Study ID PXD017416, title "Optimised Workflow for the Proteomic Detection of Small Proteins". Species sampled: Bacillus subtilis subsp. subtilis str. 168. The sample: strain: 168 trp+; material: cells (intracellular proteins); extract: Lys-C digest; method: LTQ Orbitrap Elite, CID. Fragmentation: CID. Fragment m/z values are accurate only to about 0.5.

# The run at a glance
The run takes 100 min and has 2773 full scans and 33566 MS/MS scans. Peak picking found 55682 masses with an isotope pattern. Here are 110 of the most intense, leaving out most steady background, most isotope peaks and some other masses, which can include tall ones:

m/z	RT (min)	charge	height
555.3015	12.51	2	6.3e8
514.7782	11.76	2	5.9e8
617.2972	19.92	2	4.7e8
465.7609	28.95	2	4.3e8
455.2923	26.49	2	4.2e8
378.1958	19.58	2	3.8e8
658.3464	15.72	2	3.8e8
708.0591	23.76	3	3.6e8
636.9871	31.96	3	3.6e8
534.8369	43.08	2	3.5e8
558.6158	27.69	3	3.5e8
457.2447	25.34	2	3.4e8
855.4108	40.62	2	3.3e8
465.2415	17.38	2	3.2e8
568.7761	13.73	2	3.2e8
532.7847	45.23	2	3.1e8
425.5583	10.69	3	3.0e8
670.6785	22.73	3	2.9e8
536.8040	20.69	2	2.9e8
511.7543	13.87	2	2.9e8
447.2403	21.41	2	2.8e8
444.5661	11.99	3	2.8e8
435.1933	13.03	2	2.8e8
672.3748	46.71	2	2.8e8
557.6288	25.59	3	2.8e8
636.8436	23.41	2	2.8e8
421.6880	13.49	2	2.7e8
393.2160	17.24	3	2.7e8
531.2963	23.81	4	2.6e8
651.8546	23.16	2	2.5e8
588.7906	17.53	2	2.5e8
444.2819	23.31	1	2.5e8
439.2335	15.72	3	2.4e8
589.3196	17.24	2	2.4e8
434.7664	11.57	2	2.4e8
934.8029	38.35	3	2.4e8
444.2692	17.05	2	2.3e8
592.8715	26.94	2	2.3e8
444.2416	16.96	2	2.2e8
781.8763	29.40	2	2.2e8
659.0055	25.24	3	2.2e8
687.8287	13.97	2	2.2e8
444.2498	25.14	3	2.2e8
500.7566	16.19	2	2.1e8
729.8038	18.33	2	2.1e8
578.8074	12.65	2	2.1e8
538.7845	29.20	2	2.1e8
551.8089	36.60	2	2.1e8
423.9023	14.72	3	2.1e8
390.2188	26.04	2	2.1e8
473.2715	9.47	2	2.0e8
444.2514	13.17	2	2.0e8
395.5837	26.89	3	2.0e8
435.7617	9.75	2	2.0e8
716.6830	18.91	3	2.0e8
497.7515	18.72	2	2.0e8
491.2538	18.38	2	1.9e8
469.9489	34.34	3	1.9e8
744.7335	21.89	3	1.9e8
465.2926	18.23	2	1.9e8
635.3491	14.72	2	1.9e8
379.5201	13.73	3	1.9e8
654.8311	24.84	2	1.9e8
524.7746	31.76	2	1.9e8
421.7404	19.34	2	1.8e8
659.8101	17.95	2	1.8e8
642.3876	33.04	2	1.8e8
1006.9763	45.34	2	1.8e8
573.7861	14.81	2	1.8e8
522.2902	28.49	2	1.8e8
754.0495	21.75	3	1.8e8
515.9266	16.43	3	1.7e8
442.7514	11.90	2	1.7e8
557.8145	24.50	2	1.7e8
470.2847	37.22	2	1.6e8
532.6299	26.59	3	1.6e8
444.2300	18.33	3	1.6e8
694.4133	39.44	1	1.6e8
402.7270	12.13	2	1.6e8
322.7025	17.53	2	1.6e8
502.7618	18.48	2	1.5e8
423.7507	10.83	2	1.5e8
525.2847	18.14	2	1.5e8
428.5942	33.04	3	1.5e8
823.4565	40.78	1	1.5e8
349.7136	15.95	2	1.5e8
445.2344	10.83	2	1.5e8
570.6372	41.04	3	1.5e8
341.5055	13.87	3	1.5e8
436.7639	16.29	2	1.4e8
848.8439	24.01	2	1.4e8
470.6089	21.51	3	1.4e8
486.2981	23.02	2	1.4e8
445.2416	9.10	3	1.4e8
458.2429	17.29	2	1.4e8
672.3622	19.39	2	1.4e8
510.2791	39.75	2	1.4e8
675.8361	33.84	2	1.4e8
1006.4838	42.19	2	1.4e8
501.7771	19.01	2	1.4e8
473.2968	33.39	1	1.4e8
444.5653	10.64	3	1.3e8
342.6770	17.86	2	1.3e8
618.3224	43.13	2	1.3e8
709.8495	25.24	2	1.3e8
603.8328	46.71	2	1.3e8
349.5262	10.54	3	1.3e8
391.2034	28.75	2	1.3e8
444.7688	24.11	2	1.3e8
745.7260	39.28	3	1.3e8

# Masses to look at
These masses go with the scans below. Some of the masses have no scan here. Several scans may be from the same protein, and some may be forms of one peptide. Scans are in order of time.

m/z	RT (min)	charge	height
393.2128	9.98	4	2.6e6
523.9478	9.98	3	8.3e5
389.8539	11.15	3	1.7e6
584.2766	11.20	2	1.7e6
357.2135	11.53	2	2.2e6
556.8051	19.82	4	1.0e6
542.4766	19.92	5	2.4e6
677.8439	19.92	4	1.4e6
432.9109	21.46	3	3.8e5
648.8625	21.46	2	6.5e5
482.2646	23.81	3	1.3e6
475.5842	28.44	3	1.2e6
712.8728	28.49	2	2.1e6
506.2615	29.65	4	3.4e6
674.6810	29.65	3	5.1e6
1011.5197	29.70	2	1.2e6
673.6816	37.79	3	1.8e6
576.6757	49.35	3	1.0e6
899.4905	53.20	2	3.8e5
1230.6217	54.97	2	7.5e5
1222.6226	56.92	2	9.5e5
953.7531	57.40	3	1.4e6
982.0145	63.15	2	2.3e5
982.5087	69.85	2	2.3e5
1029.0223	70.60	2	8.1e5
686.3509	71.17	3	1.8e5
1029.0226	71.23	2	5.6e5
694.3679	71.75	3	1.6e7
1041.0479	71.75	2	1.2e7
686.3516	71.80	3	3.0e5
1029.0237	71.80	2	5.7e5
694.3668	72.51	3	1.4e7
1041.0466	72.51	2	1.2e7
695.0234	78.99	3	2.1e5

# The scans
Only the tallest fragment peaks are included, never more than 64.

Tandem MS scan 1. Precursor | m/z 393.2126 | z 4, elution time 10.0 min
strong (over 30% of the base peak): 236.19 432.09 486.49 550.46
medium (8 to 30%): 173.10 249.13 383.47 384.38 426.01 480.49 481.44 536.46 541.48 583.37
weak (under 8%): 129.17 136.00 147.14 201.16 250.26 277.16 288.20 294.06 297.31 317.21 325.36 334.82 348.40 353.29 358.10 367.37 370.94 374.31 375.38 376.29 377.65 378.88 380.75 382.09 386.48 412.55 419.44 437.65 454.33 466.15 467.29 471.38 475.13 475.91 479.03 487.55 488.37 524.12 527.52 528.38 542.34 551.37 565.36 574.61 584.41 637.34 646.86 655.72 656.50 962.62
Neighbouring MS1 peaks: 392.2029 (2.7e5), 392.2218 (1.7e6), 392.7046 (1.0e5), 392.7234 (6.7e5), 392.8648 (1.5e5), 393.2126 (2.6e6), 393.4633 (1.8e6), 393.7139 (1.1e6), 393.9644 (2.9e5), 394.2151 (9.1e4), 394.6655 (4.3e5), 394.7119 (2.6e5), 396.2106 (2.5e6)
ID: IYYRHTQHPGGLK
Probability correct: 0.99
What each peak is: 317.21: y3 | 374.31: y4 | 471.38: y5 | 236.19: y5(2+) | 419.44: y8(2+) | 432.09: y11(3+) | 486.49: y12(3+) | 277.16: b2 | 550.46: b8(2+) | 129.17: y1-H2O | 454.33: y5-NH3 | 426.01: y11-H2O(3+) | 480.49: y12-H2O(3+) | 541.48: b8-H2O(2+) | 249.13: a2 | 136.00: immonium Y

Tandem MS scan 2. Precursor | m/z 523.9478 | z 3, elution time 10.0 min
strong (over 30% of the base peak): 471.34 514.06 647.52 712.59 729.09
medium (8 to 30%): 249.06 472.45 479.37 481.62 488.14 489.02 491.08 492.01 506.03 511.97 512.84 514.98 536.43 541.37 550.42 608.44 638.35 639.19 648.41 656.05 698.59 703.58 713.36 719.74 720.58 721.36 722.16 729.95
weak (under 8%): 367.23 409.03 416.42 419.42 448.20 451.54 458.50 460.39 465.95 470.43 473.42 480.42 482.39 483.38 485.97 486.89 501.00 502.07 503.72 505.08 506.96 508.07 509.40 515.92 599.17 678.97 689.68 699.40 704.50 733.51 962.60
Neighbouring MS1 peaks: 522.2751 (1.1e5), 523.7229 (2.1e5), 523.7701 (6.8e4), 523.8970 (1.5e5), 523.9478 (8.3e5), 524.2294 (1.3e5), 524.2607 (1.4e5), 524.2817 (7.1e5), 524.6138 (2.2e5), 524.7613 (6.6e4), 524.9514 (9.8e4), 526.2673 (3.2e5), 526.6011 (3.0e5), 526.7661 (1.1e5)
The same neutral mass as scan 1, in a different charge state and at about the same time. The peaks in common include that scan's b8(2+), y5 and y8(2+).
ID: IYYRHTQHPGGLK
Probability correct: 0.99
What each peak is: 471.34: y5 | 608.44: y6 | 419.42: y8(2+) | 488.14: y9(2+) | 647.52: y11(2+) | 729.09: y12(2+) | 733.51: b5 | 962.60: b7 | 481.62: b7(2+) | 550.42: b8(2+) | 656.05: b11(2+) | 712.59: b12(2+) | 638.35: y11-H2O(2+) | 541.37: b8-H2O(2+) | 703.58: b12-H2O(2+) | 249.06: a2 | 472.45: y5 13C

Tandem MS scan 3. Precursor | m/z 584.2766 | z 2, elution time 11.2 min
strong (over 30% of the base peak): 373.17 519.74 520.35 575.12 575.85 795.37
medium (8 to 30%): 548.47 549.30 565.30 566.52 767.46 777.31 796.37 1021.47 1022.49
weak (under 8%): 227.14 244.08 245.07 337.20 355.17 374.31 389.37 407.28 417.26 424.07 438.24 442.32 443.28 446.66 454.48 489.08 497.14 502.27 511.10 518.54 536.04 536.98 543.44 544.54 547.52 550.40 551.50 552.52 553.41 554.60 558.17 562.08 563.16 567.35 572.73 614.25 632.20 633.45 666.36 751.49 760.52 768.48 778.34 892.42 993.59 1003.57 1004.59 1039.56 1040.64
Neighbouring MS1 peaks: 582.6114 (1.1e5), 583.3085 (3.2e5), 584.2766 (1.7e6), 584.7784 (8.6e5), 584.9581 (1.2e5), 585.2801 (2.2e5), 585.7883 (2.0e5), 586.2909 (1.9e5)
ID: EMRTNYPEK
Probability correct: 0.99
What each peak is: 373.17: y3 | 519.74: y8(2+) | 417.26: b3 | 795.37: b6 | 892.42: b7 | 1021.47: b8 | 355.17: y3-H2O | 614.25: b5-H2O | 777.31: b6-H2O | 767.46: a6 | 575.12: precursor-H2O(2+) | 374.31: y3 13C | 796.37: b6 13C | 1022.49: b8 13C

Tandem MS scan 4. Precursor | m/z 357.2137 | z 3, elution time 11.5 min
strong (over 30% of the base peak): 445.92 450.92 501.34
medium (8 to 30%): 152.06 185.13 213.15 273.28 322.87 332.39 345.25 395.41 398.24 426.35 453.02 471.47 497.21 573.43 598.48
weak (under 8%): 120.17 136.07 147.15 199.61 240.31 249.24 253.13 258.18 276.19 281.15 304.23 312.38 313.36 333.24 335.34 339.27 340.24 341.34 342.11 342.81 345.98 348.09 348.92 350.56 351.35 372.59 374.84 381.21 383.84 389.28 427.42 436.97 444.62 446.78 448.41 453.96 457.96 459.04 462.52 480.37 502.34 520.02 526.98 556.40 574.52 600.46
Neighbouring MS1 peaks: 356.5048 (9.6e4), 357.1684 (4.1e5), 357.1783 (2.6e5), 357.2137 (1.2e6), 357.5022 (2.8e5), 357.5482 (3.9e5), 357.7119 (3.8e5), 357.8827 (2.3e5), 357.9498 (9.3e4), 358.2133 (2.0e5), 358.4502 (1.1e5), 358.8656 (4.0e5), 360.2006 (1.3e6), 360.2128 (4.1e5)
ID: VRGLFVNHK
Probability correct: 0.60
What each peak is: 147.15: y1 | 398.24: y3 | 497.21: y4 | 322.87: y5(2+) | 313.36: b3 | 426.35: b4 | 573.43: b5 | 120.17: immonium F | 427.42: b4 13C | 574.52: b5 13C

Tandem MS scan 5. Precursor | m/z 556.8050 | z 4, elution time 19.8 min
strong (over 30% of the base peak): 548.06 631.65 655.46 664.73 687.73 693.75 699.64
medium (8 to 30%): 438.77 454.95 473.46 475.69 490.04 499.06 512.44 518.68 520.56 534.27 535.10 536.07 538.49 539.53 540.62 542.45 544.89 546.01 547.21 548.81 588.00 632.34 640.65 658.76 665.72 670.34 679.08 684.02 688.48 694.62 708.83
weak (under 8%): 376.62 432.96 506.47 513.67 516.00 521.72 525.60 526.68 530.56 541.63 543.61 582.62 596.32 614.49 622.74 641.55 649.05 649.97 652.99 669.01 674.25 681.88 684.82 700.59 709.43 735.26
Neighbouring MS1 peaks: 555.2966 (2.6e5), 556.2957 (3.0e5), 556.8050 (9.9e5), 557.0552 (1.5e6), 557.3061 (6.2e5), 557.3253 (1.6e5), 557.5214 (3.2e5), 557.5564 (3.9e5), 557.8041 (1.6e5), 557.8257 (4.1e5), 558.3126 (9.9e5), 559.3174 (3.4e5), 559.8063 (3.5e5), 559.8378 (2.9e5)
ID: RIAVVGLSDRPDRTSHMVSK
Probability correct: 0.70
What each peak is: 596.32: b6 | 534.27: b10(2+) | 640.65: b12(2+) | 664.73: b18(3+) | 693.75: b19(3+) | 670.34: y6-H2O | 631.65: b17(3+) or b12-H2O(2+)

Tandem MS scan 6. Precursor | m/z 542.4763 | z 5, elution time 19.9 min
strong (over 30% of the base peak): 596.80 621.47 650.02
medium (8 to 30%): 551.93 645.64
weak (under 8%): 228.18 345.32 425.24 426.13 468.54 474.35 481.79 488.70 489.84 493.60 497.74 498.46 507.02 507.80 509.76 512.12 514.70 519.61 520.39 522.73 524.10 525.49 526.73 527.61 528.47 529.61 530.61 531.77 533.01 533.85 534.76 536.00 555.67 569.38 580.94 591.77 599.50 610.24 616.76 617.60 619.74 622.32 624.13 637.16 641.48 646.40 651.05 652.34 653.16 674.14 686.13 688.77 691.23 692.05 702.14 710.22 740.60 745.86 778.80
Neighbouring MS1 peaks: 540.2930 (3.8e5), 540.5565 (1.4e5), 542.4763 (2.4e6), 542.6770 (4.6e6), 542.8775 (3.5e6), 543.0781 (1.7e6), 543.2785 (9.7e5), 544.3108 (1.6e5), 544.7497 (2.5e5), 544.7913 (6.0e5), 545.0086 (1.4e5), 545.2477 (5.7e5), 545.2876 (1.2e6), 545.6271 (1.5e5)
ID: LNVYRGSEHPHEAQKPEVYELRG
Probability correct: 0.99
What each peak is: 345.32: y3 | 474.35: y4 | 551.93: y14(3+) | 228.18: b2 | 645.64: y11(2+) or b11(2+)

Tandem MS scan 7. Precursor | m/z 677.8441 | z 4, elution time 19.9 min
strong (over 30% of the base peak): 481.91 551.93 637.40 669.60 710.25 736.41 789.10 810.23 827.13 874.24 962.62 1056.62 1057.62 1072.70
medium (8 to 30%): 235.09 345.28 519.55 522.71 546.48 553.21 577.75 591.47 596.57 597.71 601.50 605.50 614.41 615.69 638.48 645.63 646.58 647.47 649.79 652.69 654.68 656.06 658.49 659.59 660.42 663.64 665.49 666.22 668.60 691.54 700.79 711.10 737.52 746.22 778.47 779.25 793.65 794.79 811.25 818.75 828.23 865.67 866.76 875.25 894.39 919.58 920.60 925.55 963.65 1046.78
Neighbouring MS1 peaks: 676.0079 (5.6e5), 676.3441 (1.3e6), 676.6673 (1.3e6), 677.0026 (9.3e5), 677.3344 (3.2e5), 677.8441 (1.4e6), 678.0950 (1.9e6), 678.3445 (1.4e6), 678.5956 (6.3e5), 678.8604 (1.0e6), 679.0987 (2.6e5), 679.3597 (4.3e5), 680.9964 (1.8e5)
ID: LNVYRGSEHPHEAQKPEVYELRG
Probability correct: 0.99
What each peak is: 345.28: y3 | 637.40: y5 | 736.41: y6 | 962.62: y8 | 481.91: y8(2+) | 645.63: y11(2+) | 778.47: y13(2+) | 827.13: y14(2+) | 551.93: y14(3+) | 669.60: y17(3+) | 919.58: b8 | 1056.62: b9 | 810.23: b14(2+) | 874.24: b15(2+) | 1072.70: y9-H2O | 710.25: y12(2+) or b12(2+) | 638.48: y5 13C | 737.52: y6 13C | 920.60: b8 13C | 963.65: y8 13C | 1057.62: b9 13C

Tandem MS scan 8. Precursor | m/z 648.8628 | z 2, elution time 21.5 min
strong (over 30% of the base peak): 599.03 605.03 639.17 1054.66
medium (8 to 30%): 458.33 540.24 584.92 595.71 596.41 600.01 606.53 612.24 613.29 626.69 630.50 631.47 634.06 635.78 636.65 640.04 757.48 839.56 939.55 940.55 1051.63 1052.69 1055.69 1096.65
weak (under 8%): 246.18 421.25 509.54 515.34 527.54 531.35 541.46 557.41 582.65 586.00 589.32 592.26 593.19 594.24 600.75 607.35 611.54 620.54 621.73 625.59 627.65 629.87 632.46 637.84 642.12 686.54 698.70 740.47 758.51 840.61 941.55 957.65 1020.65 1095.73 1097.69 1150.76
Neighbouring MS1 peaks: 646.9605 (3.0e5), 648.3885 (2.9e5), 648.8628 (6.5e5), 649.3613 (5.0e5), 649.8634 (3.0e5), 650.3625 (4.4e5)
ID: GGKPSIAEVPDVK
Probability correct: 0.99
What each peak is: 246.18: y2 | 458.33: y4 | 557.41: y5 | 686.54: y6 | 757.48: y7 | 957.65: y9 | 1054.66: y10 | 620.54: y12(2+) | 839.56: b9 | 1051.63: b11 | 1150.76: b12 | 939.55: y9-H2O | 940.55: y9-NH3 | 758.51: y7 13C | 840.61: b9 13C | 941.55: y9-NH3 13C | 1052.69: b11 13C | 1055.69: y10 13C

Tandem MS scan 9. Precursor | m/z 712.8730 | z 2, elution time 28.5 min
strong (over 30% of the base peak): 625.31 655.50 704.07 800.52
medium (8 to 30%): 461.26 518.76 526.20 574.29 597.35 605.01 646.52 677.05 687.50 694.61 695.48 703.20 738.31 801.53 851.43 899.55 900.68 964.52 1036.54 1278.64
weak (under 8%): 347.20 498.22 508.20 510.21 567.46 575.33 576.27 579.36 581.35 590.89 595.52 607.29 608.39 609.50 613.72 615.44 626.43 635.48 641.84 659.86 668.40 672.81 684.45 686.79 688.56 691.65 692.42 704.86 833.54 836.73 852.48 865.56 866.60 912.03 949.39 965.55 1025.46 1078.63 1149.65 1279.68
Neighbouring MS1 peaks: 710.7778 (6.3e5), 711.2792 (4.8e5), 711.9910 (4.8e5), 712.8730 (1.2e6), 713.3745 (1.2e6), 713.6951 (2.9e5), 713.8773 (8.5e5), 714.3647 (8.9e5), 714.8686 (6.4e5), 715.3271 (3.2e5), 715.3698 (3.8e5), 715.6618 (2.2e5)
ID: DTGDHVIIINAEK
Probability correct: 0.99
What each peak is: 347.20: y3 | 461.26: y4 | 574.29: y5 | 687.50: y6 | 800.52: y7 | 899.55: y8 | 1036.54: y9 | 518.76: y9(2+) | 605.01: y11(2+) | 655.50: y12(2+) | 526.20: b5 | 625.31: b6 | 738.31: b7 | 851.43: b8 | 964.52: b9 | 1078.63: b10 | 1149.65: b11 | 1278.64: b12 | 646.52: y12-H2O(2+) | 508.20: b5-H2O | 607.29: b6-H2O | 833.54: b8-H2O | 498.22: a5 | 704.07: precursor-H2O(2+) | 575.33: y5 13C | 608.39: b6-H2O 13C | 626.43: b6 13C | 688.56: y6 13C | 801.53: y7 13C | 852.48: b8 13C | 900.68: y8 13C | 965.55: b9 13C | 1279.68: b12 13C

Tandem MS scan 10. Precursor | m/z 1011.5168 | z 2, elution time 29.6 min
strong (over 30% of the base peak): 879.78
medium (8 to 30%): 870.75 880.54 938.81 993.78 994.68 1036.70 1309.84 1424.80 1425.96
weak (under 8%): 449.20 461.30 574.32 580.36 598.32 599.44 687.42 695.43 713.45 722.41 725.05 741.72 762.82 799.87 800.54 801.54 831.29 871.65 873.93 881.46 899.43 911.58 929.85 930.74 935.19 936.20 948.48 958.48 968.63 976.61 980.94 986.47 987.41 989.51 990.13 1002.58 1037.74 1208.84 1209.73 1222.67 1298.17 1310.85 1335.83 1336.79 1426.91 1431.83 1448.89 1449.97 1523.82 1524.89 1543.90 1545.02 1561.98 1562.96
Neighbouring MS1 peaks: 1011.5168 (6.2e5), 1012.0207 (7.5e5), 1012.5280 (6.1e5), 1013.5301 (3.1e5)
Against scan 9, the neutral mass is about 597.29 Da heavier. Shared peaks include that scan's y4, y5, y6, y7 and y9. Moved by the same mass: that scan's b6 to 1222.67 (b11 here), b7 to 1335.83 (b12 here), b8 to 1448.89 (b13 here), b9 to 1561.98 (b14 here).
ID: YTPHVDTGDHVIIINAEK
Probability correct: 0.99
What each peak is: 461.30: y4 | 574.32: y5 | 687.42: y6 | 800.54: y7 | 1036.70: y9 | 1208.84: y11 | 1309.84: y12 | 1424.80: y13 | 1523.82: y14 | 879.78: y16(2+) | 598.32: b5 | 713.45: b6 | 986.47: b9 | 1222.67: b11 | 1335.83: b12 | 1448.89: b13 | 1561.98: b14 | 938.81: b17(2+) | 870.75: y16-H2O(2+) | 580.36: b5-H2O | 695.43: b6-H2O | 1543.90: b14-H2O | 958.48: a9 | 1002.58: precursor-H2O(2+) | 801.54: y7 13C | 987.41: b9 13C | 1037.74: y9 13C | 1209.73: y11 13C | 1310.85: y12 13C | 1336.79: b12 13C | 1425.96: y13 13C | 1449.97: b13 13C | 1524.89: y14 13C | 1562.96: b14 13C

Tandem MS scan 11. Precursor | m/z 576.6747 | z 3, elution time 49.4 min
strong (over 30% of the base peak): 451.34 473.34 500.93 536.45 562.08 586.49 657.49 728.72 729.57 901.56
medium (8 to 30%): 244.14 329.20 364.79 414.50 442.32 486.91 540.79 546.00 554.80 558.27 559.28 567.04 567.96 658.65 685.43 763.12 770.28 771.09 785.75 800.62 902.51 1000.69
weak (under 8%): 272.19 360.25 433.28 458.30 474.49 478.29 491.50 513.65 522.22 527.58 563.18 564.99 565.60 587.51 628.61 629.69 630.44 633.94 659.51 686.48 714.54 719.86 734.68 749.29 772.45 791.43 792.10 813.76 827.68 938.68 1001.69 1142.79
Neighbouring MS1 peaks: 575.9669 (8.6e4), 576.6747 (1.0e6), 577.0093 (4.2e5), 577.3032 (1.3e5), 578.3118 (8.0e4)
ID: (+57.02)-TLGRLSSEVAAILRGK
Probability correct: 0.70
What each peak is: 360.25: y3 | 473.34: y4 | 586.49: y5 | 657.49: y6 | 364.79: y7(2+) | 827.68: y8 | 414.50: y8(2+) | 785.75: y15(2+) | 272.19: b2 | 329.20: b3 | 685.43: b6 | 772.45: b7 | 901.56: b8 | 451.34: b8(2+) | 1000.69: b9 | 500.93: b9(2+) | 536.45: b10(2+) | 1142.79: b11 | 628.61: b12(2+) | 763.12: b14(2+) | 791.43: b15(2+) | 938.68: y9-H2O | 442.32: b8-H2O(2+) | 244.14: a2 | 728.72: y7 or y14(2+) | 474.49: y4 13C | 587.51: y5 13C | 658.65: y6 13C | 686.48: b6 13C | 902.51: b8 13C | 1001.69: b9 13C

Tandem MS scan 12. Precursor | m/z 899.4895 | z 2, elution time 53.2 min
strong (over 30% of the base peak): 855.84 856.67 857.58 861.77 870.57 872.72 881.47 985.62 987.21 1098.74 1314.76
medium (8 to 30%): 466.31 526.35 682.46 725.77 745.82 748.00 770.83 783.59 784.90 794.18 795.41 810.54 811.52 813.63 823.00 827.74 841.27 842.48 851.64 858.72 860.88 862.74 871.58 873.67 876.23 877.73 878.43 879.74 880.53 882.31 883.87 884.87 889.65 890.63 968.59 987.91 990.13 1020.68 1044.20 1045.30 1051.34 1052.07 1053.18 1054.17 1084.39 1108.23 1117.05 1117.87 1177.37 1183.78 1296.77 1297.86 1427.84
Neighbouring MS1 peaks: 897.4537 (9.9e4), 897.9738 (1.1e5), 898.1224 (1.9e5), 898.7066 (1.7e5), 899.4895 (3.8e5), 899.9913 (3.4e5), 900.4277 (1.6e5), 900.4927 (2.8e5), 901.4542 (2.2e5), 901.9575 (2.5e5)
ID: EQIISEIQNQLQNLK
Probability correct: 0.99
What each peak is: 857.58: y7 | 985.62: y8 | 1098.74: y9 | 1314.76: y11 | 1427.84: y12 | 813.63: b7 | 1183.78: b10 | 1296.77: b11 | 968.59: y8-NH3 | 466.31: b4-H2O | 682.46: b6-H2O | 858.72: y7 13C | 1297.86: b11 13C

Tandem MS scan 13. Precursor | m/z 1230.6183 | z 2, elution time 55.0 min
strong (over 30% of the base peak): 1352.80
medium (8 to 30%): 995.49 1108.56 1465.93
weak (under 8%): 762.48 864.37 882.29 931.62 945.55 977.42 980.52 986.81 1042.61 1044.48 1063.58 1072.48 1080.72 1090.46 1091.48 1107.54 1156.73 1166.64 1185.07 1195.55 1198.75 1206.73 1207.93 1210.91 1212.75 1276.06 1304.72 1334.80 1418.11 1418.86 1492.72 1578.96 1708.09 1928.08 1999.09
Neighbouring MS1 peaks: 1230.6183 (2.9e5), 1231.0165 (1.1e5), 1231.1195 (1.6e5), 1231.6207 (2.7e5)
ID: AM(+15.99)QDAGYEIIPVNPTIDEALGVK
Probability correct: 0.90
What each peak is: 945.55: y9 | 1042.61: y10 | 1156.73: y11 | 1352.80: y13 | 1465.93: y14 | 1578.96: y15 | 1708.09: y16 | 1928.08: y18 | 882.29: b8 | 995.49: b9 | 1108.56: b10 | 1304.72: b12 | 1418.86: b13 | 1334.80: y13-H2O | 864.37: b8-H2O | 977.42: b9-H2O | 1090.46: b10-H2O

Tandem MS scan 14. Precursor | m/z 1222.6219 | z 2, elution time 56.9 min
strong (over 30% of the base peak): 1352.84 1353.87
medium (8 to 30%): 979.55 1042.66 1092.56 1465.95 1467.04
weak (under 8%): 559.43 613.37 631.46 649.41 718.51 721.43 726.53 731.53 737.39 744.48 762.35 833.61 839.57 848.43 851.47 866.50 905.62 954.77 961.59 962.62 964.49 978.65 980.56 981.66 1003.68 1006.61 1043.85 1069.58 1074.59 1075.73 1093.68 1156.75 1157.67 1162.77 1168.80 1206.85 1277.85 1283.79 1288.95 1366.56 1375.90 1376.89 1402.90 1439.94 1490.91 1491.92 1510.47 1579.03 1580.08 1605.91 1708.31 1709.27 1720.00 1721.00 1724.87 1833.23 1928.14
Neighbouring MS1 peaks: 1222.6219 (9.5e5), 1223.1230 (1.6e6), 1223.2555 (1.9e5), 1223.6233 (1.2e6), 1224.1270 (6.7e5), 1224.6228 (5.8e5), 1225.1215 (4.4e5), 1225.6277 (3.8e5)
Relative to scan 13, the neutral mass is about 15.99 Da lighter. Shared peaks include that scan's y10, y11, y13, y14 and y15. Moved by the same mass: scan 13's b8 to 866.50, b9 to 979.55, b10 to 1092.56, b13 to 1402.90.
ID: AMQDAGYEIIPVNPTIDEALGVK
Probability correct: 0.90
What each peak is: 731.53: y7 | 1042.66: y10 | 1156.75: y11 | 1352.84: y13 | 1465.95: y14 | 1579.03: y15 | 737.39: b7 | 866.50: b8 | 979.55: b9 | 1092.56: b10 | 1402.90: b13 | 848.43: b8-H2O | 961.59: b9-H2O | 1074.59: b10-H2O | 980.56: b9 13C | 1043.85: y10 13C | 1093.68: b10 13C | 1157.67: y11 13C | 1353.87: y13 13C | 1467.04: y14 13C | 1580.08: y15 13C

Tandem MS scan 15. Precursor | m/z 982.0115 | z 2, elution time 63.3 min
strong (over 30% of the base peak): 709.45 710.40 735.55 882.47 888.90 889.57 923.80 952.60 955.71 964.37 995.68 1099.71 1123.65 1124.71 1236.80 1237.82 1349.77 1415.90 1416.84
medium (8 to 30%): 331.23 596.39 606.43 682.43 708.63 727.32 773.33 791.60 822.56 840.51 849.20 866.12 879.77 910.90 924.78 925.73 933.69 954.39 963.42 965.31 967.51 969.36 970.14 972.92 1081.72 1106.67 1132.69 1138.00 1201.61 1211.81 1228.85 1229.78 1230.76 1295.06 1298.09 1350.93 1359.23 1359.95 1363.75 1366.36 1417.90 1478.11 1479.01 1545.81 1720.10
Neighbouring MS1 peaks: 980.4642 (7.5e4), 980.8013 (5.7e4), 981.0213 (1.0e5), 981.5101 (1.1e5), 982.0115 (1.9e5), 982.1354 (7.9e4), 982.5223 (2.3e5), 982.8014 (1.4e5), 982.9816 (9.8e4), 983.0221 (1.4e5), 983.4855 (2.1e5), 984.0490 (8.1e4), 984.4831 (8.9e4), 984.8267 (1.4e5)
ID: SVNGQQIIQLFEQFSPK
Probability correct: 0.90
What each peak is: 331.23: y3 | 606.43: y5 | 735.55: y6 | 882.47: y7 | 995.68: y8 | 1123.65: y9 | 1236.80: y10 | 1349.77: y11 | 1478.11: y12 | 888.90: y15(2+) | 727.32: b7 | 840.51: b8 | 1081.72: b10 | 1228.85: b11 | 1720.10: b15 | 1106.67: y9-NH3 | 596.39: b6-H2O | 709.45: b7-H2O | 822.56: b8-H2O | 1211.81: b11-NH3 | 1124.71: y9 13C | 1237.82: y10 13C | 1350.93: y11 13C | 1479.01: y12 13C

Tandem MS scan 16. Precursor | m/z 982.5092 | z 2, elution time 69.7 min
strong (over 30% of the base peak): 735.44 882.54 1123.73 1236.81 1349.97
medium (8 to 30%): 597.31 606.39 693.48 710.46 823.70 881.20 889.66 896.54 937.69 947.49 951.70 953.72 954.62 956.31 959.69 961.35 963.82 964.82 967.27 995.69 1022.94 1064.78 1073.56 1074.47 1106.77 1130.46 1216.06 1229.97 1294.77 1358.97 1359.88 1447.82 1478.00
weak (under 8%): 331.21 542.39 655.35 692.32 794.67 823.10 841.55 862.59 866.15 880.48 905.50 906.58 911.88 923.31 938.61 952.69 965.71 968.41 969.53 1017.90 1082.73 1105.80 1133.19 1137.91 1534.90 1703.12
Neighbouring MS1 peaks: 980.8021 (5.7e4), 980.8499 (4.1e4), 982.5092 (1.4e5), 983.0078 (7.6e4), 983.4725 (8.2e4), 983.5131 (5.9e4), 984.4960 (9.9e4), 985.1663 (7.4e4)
Against scan 15, this peptide measures about 1.00 Da heavier. Shared peaks include that scan's y5, y6, y7, y8, y9, y10, y11 and y12.
ID: SVN(+0.98)GQQIIQLFEQFSPK
Probability correct: 0.75
Lower-ranked matches: SVNGQ(+0.98)QIIQLFEQFSPK - 0.15
What each peak is for the first candidate: 606.39: y5 | 735.44: y6 | 882.54: y7 | 995.69: y8 | 1123.73: y9 | 1236.81: y10 | 1349.97: y11 | 1478.00: y12 | 889.66: y15(2+) | 841.55: b8 | 1082.73: b10 | 1229.97: b11 | 1358.97: b12 | 1105.80: y9-H2O | 1106.77: y9-NH3 | 794.67: y13-H2O(2+) | 823.10: y14-H2O(2+) | 597.31: b6-H2O | 710.46: b7-H2O | 951.70: b9-H2O | 1064.78: b10-H2O | 1703.12: b15-H2O | 1359.88: b12 13C

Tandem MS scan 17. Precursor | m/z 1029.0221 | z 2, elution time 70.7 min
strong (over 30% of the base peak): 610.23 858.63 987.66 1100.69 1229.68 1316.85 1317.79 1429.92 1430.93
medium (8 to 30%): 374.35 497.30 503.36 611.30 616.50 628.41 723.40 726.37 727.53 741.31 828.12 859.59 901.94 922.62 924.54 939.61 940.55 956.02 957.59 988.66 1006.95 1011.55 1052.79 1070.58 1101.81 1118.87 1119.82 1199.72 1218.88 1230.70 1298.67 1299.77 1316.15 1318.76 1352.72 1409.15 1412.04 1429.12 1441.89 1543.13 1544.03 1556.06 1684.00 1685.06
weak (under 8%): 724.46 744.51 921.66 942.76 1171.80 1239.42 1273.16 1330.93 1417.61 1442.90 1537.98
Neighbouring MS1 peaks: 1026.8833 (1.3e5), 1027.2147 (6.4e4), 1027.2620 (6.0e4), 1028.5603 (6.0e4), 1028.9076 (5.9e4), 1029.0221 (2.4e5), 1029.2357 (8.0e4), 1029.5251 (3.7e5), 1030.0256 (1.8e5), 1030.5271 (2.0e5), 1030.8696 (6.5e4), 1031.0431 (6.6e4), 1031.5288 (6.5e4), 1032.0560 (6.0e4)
ID: EGAEQIISEIQ(+0.98)NQLQ(+0.98)NLK
Probability correct: 0.80
Lower-ranked matches: EGAEQIISEIQ(+0.98)NQLQN(+0.98)LK - 0.10; EGAEQIISEIQN(+0.98)QLQ(+0.98)NLK - 0.05
What each peak is for the first candidate: 374.35: y3 | 503.36: y4 | 616.50: y5 | 744.51: y6 | 858.63: y7 | 987.66: y8 | 1100.69: y9 | 1229.68: y10 | 1316.85: y11 | 1429.92: y12 | 1543.13: y13 | 628.41: b6 | 741.31: b7 | 957.59: b9 | 1070.58: b10 | 1199.72: b11 | 1441.89: b13 | 1684.00: b15 | 1299.77: y11-NH3 | 497.30: b5-H2O | 610.23: b6-H2O | 723.40: b7-H2O | 939.61: b9-H2O | 940.55: b9-NH3 | 1537.98: b14-NH3 | 1171.80: a11 | 859.59: y7 13C | 988.66: y8 13C | 1101.81: y9 13C | 1230.70: y10 13C | 1317.79: y11 13C | 1430.93: y12 13C | 1442.90: b13 13C | 1544.03: y13 13C | 1685.06: b15 13C

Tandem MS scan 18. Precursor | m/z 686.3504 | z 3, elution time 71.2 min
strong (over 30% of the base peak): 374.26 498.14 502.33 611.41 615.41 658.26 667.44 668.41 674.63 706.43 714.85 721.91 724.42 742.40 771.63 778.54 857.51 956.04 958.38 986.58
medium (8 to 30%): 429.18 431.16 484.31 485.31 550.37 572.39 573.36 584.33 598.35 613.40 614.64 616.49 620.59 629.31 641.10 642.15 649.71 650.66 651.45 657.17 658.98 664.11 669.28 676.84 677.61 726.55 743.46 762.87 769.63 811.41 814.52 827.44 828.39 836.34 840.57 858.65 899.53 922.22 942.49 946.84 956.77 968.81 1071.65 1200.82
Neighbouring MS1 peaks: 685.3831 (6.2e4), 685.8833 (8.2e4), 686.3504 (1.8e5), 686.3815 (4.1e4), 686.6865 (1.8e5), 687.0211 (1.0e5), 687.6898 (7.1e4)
ID: EGAEQ(+0.98)IISEIQ(+0.98)NQLQNLK
Probability correct: 0.90
What each peak is: 374.26: y3 | 502.33: y4 | 615.41: y5 | 743.46: y6 | 857.51: y7 | 986.58: y8 | 550.37: y9(2+) | 714.85: y12(2+) | 771.63: y13(2+) | 629.31: b6 | 742.40: b7 | 958.38: b9 | 1071.65: b10 | 721.91: b13(2+) | 778.54: b14(2+) | 899.53: b16(2+) | 956.04: b17(2+) | 484.31: y4-H2O | 485.31: y4-NH3 | 598.35: y5-NH3 | 724.42: b7-H2O | 811.41: b8-H2O | 769.63: b14-H2O(2+) | 658.26: y11(2+) or b12(2+) | 616.49: y5 13C | 858.65: y7 13C

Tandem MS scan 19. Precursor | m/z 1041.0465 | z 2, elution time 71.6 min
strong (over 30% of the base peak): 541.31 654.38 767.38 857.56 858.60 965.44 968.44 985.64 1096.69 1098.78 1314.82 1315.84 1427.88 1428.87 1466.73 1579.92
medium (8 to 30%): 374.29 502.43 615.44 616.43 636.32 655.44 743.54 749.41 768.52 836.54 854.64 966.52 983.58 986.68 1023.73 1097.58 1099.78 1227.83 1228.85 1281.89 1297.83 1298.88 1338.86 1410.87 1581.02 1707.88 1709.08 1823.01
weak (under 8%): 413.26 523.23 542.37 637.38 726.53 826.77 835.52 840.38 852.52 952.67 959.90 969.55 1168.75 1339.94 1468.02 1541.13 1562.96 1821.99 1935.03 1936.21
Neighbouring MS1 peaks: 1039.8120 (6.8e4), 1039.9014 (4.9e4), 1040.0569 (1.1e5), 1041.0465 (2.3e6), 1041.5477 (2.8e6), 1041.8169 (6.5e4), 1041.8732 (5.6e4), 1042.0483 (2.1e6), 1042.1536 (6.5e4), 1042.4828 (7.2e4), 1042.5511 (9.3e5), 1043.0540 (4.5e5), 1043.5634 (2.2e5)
Relative to scan 18, the neutral mass is about 24.05 Da heavier. Shared peaks include that scan's y3, y4, y5, y6 and y7.
ID: (+26.02)-EGAEQIISEIQNQLQNLK
Probability correct: 0.85
What each peak is: 374.29: y3 | 502.43: y4 | 615.44: y5 | 743.54: y6 | 857.56: y7 | 985.64: y8 | 1098.78: y9 | 1227.83: y10 | 1314.82: y11 | 1427.88: y12 | 1541.13: y13 | 413.26: b4 | 541.31: b5 | 654.38: b6 | 767.38: b7 | 854.64: b8 | 983.58: b9 | 1096.69: b10 | 1338.86: b12 | 1466.73: b13 | 1579.92: b14 | 1707.88: b15 | 1821.99: b16 | 1935.03: b17 | 726.53: y6-NH3 | 1297.83: y11-NH3 | 1410.87: y12-NH3 | 523.23: b5-H2O | 636.32: b6-H2O | 749.41: b7-H2O | 836.54: b8-H2O | 1562.96: b14-NH3 | 542.37: b5 13C | 616.43: y5 13C | 655.44: b6 13C | 768.52: b7 13C | 858.60: y7 13C | 986.68: y8 13C | 1097.58: b10 13C | 1099.78: y9 13C | 1228.85: y10 13C | 1298.88: y11-NH3 13C | 1315.84: y11 13C | 1339.94: b12 13C | 1428.87: y12 13C | 1581.02: b14 13C | 1709.08: b15 13C | 1936.21: b17 13C

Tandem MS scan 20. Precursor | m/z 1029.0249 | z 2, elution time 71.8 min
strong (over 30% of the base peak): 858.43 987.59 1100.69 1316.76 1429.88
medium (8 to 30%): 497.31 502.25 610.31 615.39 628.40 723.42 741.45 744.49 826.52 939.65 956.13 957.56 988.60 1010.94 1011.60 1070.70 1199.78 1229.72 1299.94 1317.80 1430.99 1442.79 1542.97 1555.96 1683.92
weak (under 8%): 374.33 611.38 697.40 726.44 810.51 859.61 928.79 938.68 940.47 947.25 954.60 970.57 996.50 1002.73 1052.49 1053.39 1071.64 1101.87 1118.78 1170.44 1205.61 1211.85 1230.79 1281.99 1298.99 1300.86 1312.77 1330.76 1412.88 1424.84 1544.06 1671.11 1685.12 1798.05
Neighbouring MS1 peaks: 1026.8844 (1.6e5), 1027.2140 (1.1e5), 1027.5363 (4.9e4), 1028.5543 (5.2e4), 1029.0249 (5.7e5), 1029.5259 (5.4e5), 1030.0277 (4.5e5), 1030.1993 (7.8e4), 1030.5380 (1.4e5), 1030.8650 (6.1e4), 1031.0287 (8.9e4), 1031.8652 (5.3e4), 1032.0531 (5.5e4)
Relative to scan 19, the neutral mass is about 24.04 Da lighter. Recurring here: that scan's y3 and y4. Shifted by that mass: scan 19's b13 to 1442.79, b14 to 1555.96, b15 to 1683.92, b16 to 1798.05.
ID: EGAEQIISEIQ(+0.98)NQ(+0.98)LQNLK
Probability correct: 0.85
Lower-ranked matches: EGAEQIISEIQ(+0.98)N(+0.98)QLQNLK - 0.05; EGAEQIISEIQN(+0.98)Q(+0.98)LQNLK - 0.05
What each peak is for the first candidate: 374.33: y3 | 502.25: y4 | 744.49: y6 | 858.43: y7 | 987.59: y8 | 1100.69: y9 | 1229.72: y10 | 1316.76: y11 | 1429.88: y12 | 1542.97: y13 | 1671.11: y14 | 628.40: b6 | 741.45: b7 | 957.56: b9 | 1070.70: b10 | 1199.78: b11 | 1442.79: b13 | 1555.96: b14 | 1683.92: b15 | 1798.05: b16 | 726.44: y6-H2O | 970.57: y8-NH3 | 1211.85: y10-H2O | 1412.88: y12-NH3 | 497.31: b5-H2O | 610.31: b6-H2O | 723.42: b7-H2O | 810.51: b8-H2O | 939.65: b9-H2O | 1052.49: b10-H2O | 1424.84: b13-H2O | 615.39: y5 or y10(2+) | 859.61: y7 13C | 988.60: y8 13C | 1053.39: b10-H2O 13C | 1071.64: b10 13C | 1101.87: y9 13C | 1230.79: y10 13C | 1317.80: y11 13C | 1430.99: y12 13C | 1544.06: y13 13C

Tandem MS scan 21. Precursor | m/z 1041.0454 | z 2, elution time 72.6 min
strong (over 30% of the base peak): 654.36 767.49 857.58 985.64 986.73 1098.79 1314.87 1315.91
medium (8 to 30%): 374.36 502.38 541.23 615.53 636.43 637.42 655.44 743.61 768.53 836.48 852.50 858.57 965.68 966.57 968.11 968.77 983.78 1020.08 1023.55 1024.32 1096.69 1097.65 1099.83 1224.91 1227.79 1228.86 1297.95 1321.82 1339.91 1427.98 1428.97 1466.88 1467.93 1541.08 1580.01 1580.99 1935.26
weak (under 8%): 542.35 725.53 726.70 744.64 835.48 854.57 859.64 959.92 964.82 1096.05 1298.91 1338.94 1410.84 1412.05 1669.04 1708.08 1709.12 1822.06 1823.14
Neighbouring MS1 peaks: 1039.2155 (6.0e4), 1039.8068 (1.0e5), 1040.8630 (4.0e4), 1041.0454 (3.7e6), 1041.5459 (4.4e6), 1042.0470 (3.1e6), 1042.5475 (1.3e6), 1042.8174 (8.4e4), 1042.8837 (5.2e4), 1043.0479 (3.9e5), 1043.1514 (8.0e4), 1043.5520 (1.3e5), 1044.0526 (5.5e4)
The same precursor as scan 19. Shared peaks include scan 19's y6, y7, y8, y9, y10, y11, y12 and y13.
ID: (+26.02)-EGAEQIISEIQNQLQNLK
Probability correct: 0.85
What each peak is: 374.36: y3 | 502.38: y4 | 615.53: y5 | 743.61: y6 | 857.58: y7 | 985.64: y8 | 1098.79: y9 | 1227.79: y10 | 1314.87: y11 | 1427.98: y12 | 1541.08: y13 | 1669.04: y14 | 541.23: b5 | 654.36: b6 | 767.49: b7 | 854.57: b8 | 1096.69: b10 | 1338.94: b12 | 1466.88: b13 | 1580.01: b14 | 1708.08: b15 | 1822.06: b16 | 1935.26: b17 | 725.53: y6-H2O | 726.70: y6-NH3 | 1410.84: y12-NH3 | 636.43: b6-H2O | 836.48: b8-H2O | 965.68: b9-H2O | 1321.82: b12-NH3 | 542.35: b5 13C | 655.44: b6 13C | 744.64: y6 13C | 768.53: b7 13C | 858.57: y7 13C | 986.73: y8 13C | 1097.65: b10 13C | 1099.83: y9 13C | 1228.86: y10 13C | 1428.97: y12 13C | 1467.93: b13 13C | 1580.99: b14 13C | 1709.12: b15 13C | 1823.14: b16 13C

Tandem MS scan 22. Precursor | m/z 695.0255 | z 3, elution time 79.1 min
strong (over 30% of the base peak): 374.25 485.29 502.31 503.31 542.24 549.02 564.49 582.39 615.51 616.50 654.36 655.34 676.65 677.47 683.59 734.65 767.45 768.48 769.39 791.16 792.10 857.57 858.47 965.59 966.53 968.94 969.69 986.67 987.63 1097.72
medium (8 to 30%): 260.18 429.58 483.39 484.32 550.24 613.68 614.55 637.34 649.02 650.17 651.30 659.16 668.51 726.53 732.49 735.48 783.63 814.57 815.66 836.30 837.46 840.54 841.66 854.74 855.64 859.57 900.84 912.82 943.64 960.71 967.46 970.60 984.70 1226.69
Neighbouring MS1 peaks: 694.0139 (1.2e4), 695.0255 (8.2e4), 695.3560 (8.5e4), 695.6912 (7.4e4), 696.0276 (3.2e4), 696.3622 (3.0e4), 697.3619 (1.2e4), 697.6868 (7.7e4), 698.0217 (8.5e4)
ID: (+27.99)-EGAEQIISEIQNQLQNLK
Probability correct: 0.30
What each peak is: 260.18: y2 | 374.25: y3 | 502.31: y4 | 615.51: y5 | 857.57: y7 | 429.58: y7(2+) | 1226.69: b11 | 912.82: b16(2+) | 968.94: b17(2+) | 840.54: y7-NH3 | 649.02: y11-H2O(2+)

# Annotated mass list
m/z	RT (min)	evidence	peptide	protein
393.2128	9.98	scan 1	IYYRHTQHPGGLK	rplM
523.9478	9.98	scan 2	IYYRHTQHPGGLK	rplM
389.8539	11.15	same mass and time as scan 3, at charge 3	EMRTNYPEK	rplM
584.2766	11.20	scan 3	EMRTNYPEK	rplM
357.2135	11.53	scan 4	VRGLFVNHK (uncertain)	ybcF, if the peptide is right
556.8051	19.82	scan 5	RIAVVGLSDRPDRTSHMVSK (uncertain)	yneT, if the peptide is right
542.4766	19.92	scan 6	LNVYRGSEHPHEAQKPEVYELRG	rplM
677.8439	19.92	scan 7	LNVYRGSEHPHEAQKPEVYELRG	rplM
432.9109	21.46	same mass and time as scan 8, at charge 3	GGKPSIAEVPDVK	ybcF
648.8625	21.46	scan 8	GGKPSIAEVPDVK	ybcF
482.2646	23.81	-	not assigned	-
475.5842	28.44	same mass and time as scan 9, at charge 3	DTGDHVIIINAEK	rplM
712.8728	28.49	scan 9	DTGDHVIIINAEK	rplM
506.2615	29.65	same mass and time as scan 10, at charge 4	YTPHVDTGDHVIIINAEK	rplM
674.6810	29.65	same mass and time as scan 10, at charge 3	YTPHVDTGDHVIIINAEK	rplM
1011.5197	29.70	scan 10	YTPHVDTGDHVIIINAEK	rplM
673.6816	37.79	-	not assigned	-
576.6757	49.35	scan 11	(+57.02)-TLGRLSSEVAAILRGK (uncertain)	rplM, if the peptide is right
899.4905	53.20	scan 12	EQIISEIQNQLQNLK	abrB
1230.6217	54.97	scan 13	AM(+15.99)QDAGYEIIPVNPTIDEALGVK	yneT
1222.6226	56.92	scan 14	AMQDAGYEIIPVNPTIDEALGVK	yneT
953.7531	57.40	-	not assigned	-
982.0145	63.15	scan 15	SVNGQQIIQLFEQFSPK	yqfO
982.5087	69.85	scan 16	SVN(+0.98)GQQIIQLFEQFSPK (site uncertain)	yqfO
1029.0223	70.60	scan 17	EGAEQIISEIQ(+0.98)NQLQ(+0.98)NLK (site uncertain)	abrB
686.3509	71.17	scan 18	EGAEQ(+0.98)IISEIQ(+0.98)NQLQNLK	abrB
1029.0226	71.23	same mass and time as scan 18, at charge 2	EGAEQ(+0.98)IISEIQ(+0.98)NQLQNLK	abrB
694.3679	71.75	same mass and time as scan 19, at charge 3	(+26.02)-EGAEQIISEIQNQLQNLK	abrB
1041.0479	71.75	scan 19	(+26.02)-EGAEQIISEIQNQLQNLK	abrB
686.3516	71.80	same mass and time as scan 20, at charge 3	EGAEQIISEIQ(+0.98)NQ(+0.98)LQNLK (site uncertain)	abrB
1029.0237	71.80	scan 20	EGAEQIISEIQ(+0.98)NQ(+0.98)LQNLK (site uncertain)	abrB
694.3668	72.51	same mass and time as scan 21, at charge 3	(+26.02)-EGAEQIISEIQNQLQNLK	abrB
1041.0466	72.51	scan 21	(+26.02)-EGAEQIISEIQNQLQNLK	abrB
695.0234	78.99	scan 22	(+27.99)-EGAEQIISEIQNQLQNLK (only a guess)	abrB, if the peptide is right

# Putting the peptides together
- Scans 1, 2, 3, 6, 7, 9 and 10: 5 peptides of Large ribosomal subunit protein uL13 (rplM, P70974). These scans cover residues 45-62, 74-86, 92-100 and 123-145 of its 145 residues. Scan 11 may belong here too.
- Scans 12, 17, 18, 19, 20 and 21: 2 peptides of Transition state regulatory protein AbrB (abrB, P08874). These scans cover residues 79-96 of its 96 residues. Scan 22 may belong here too.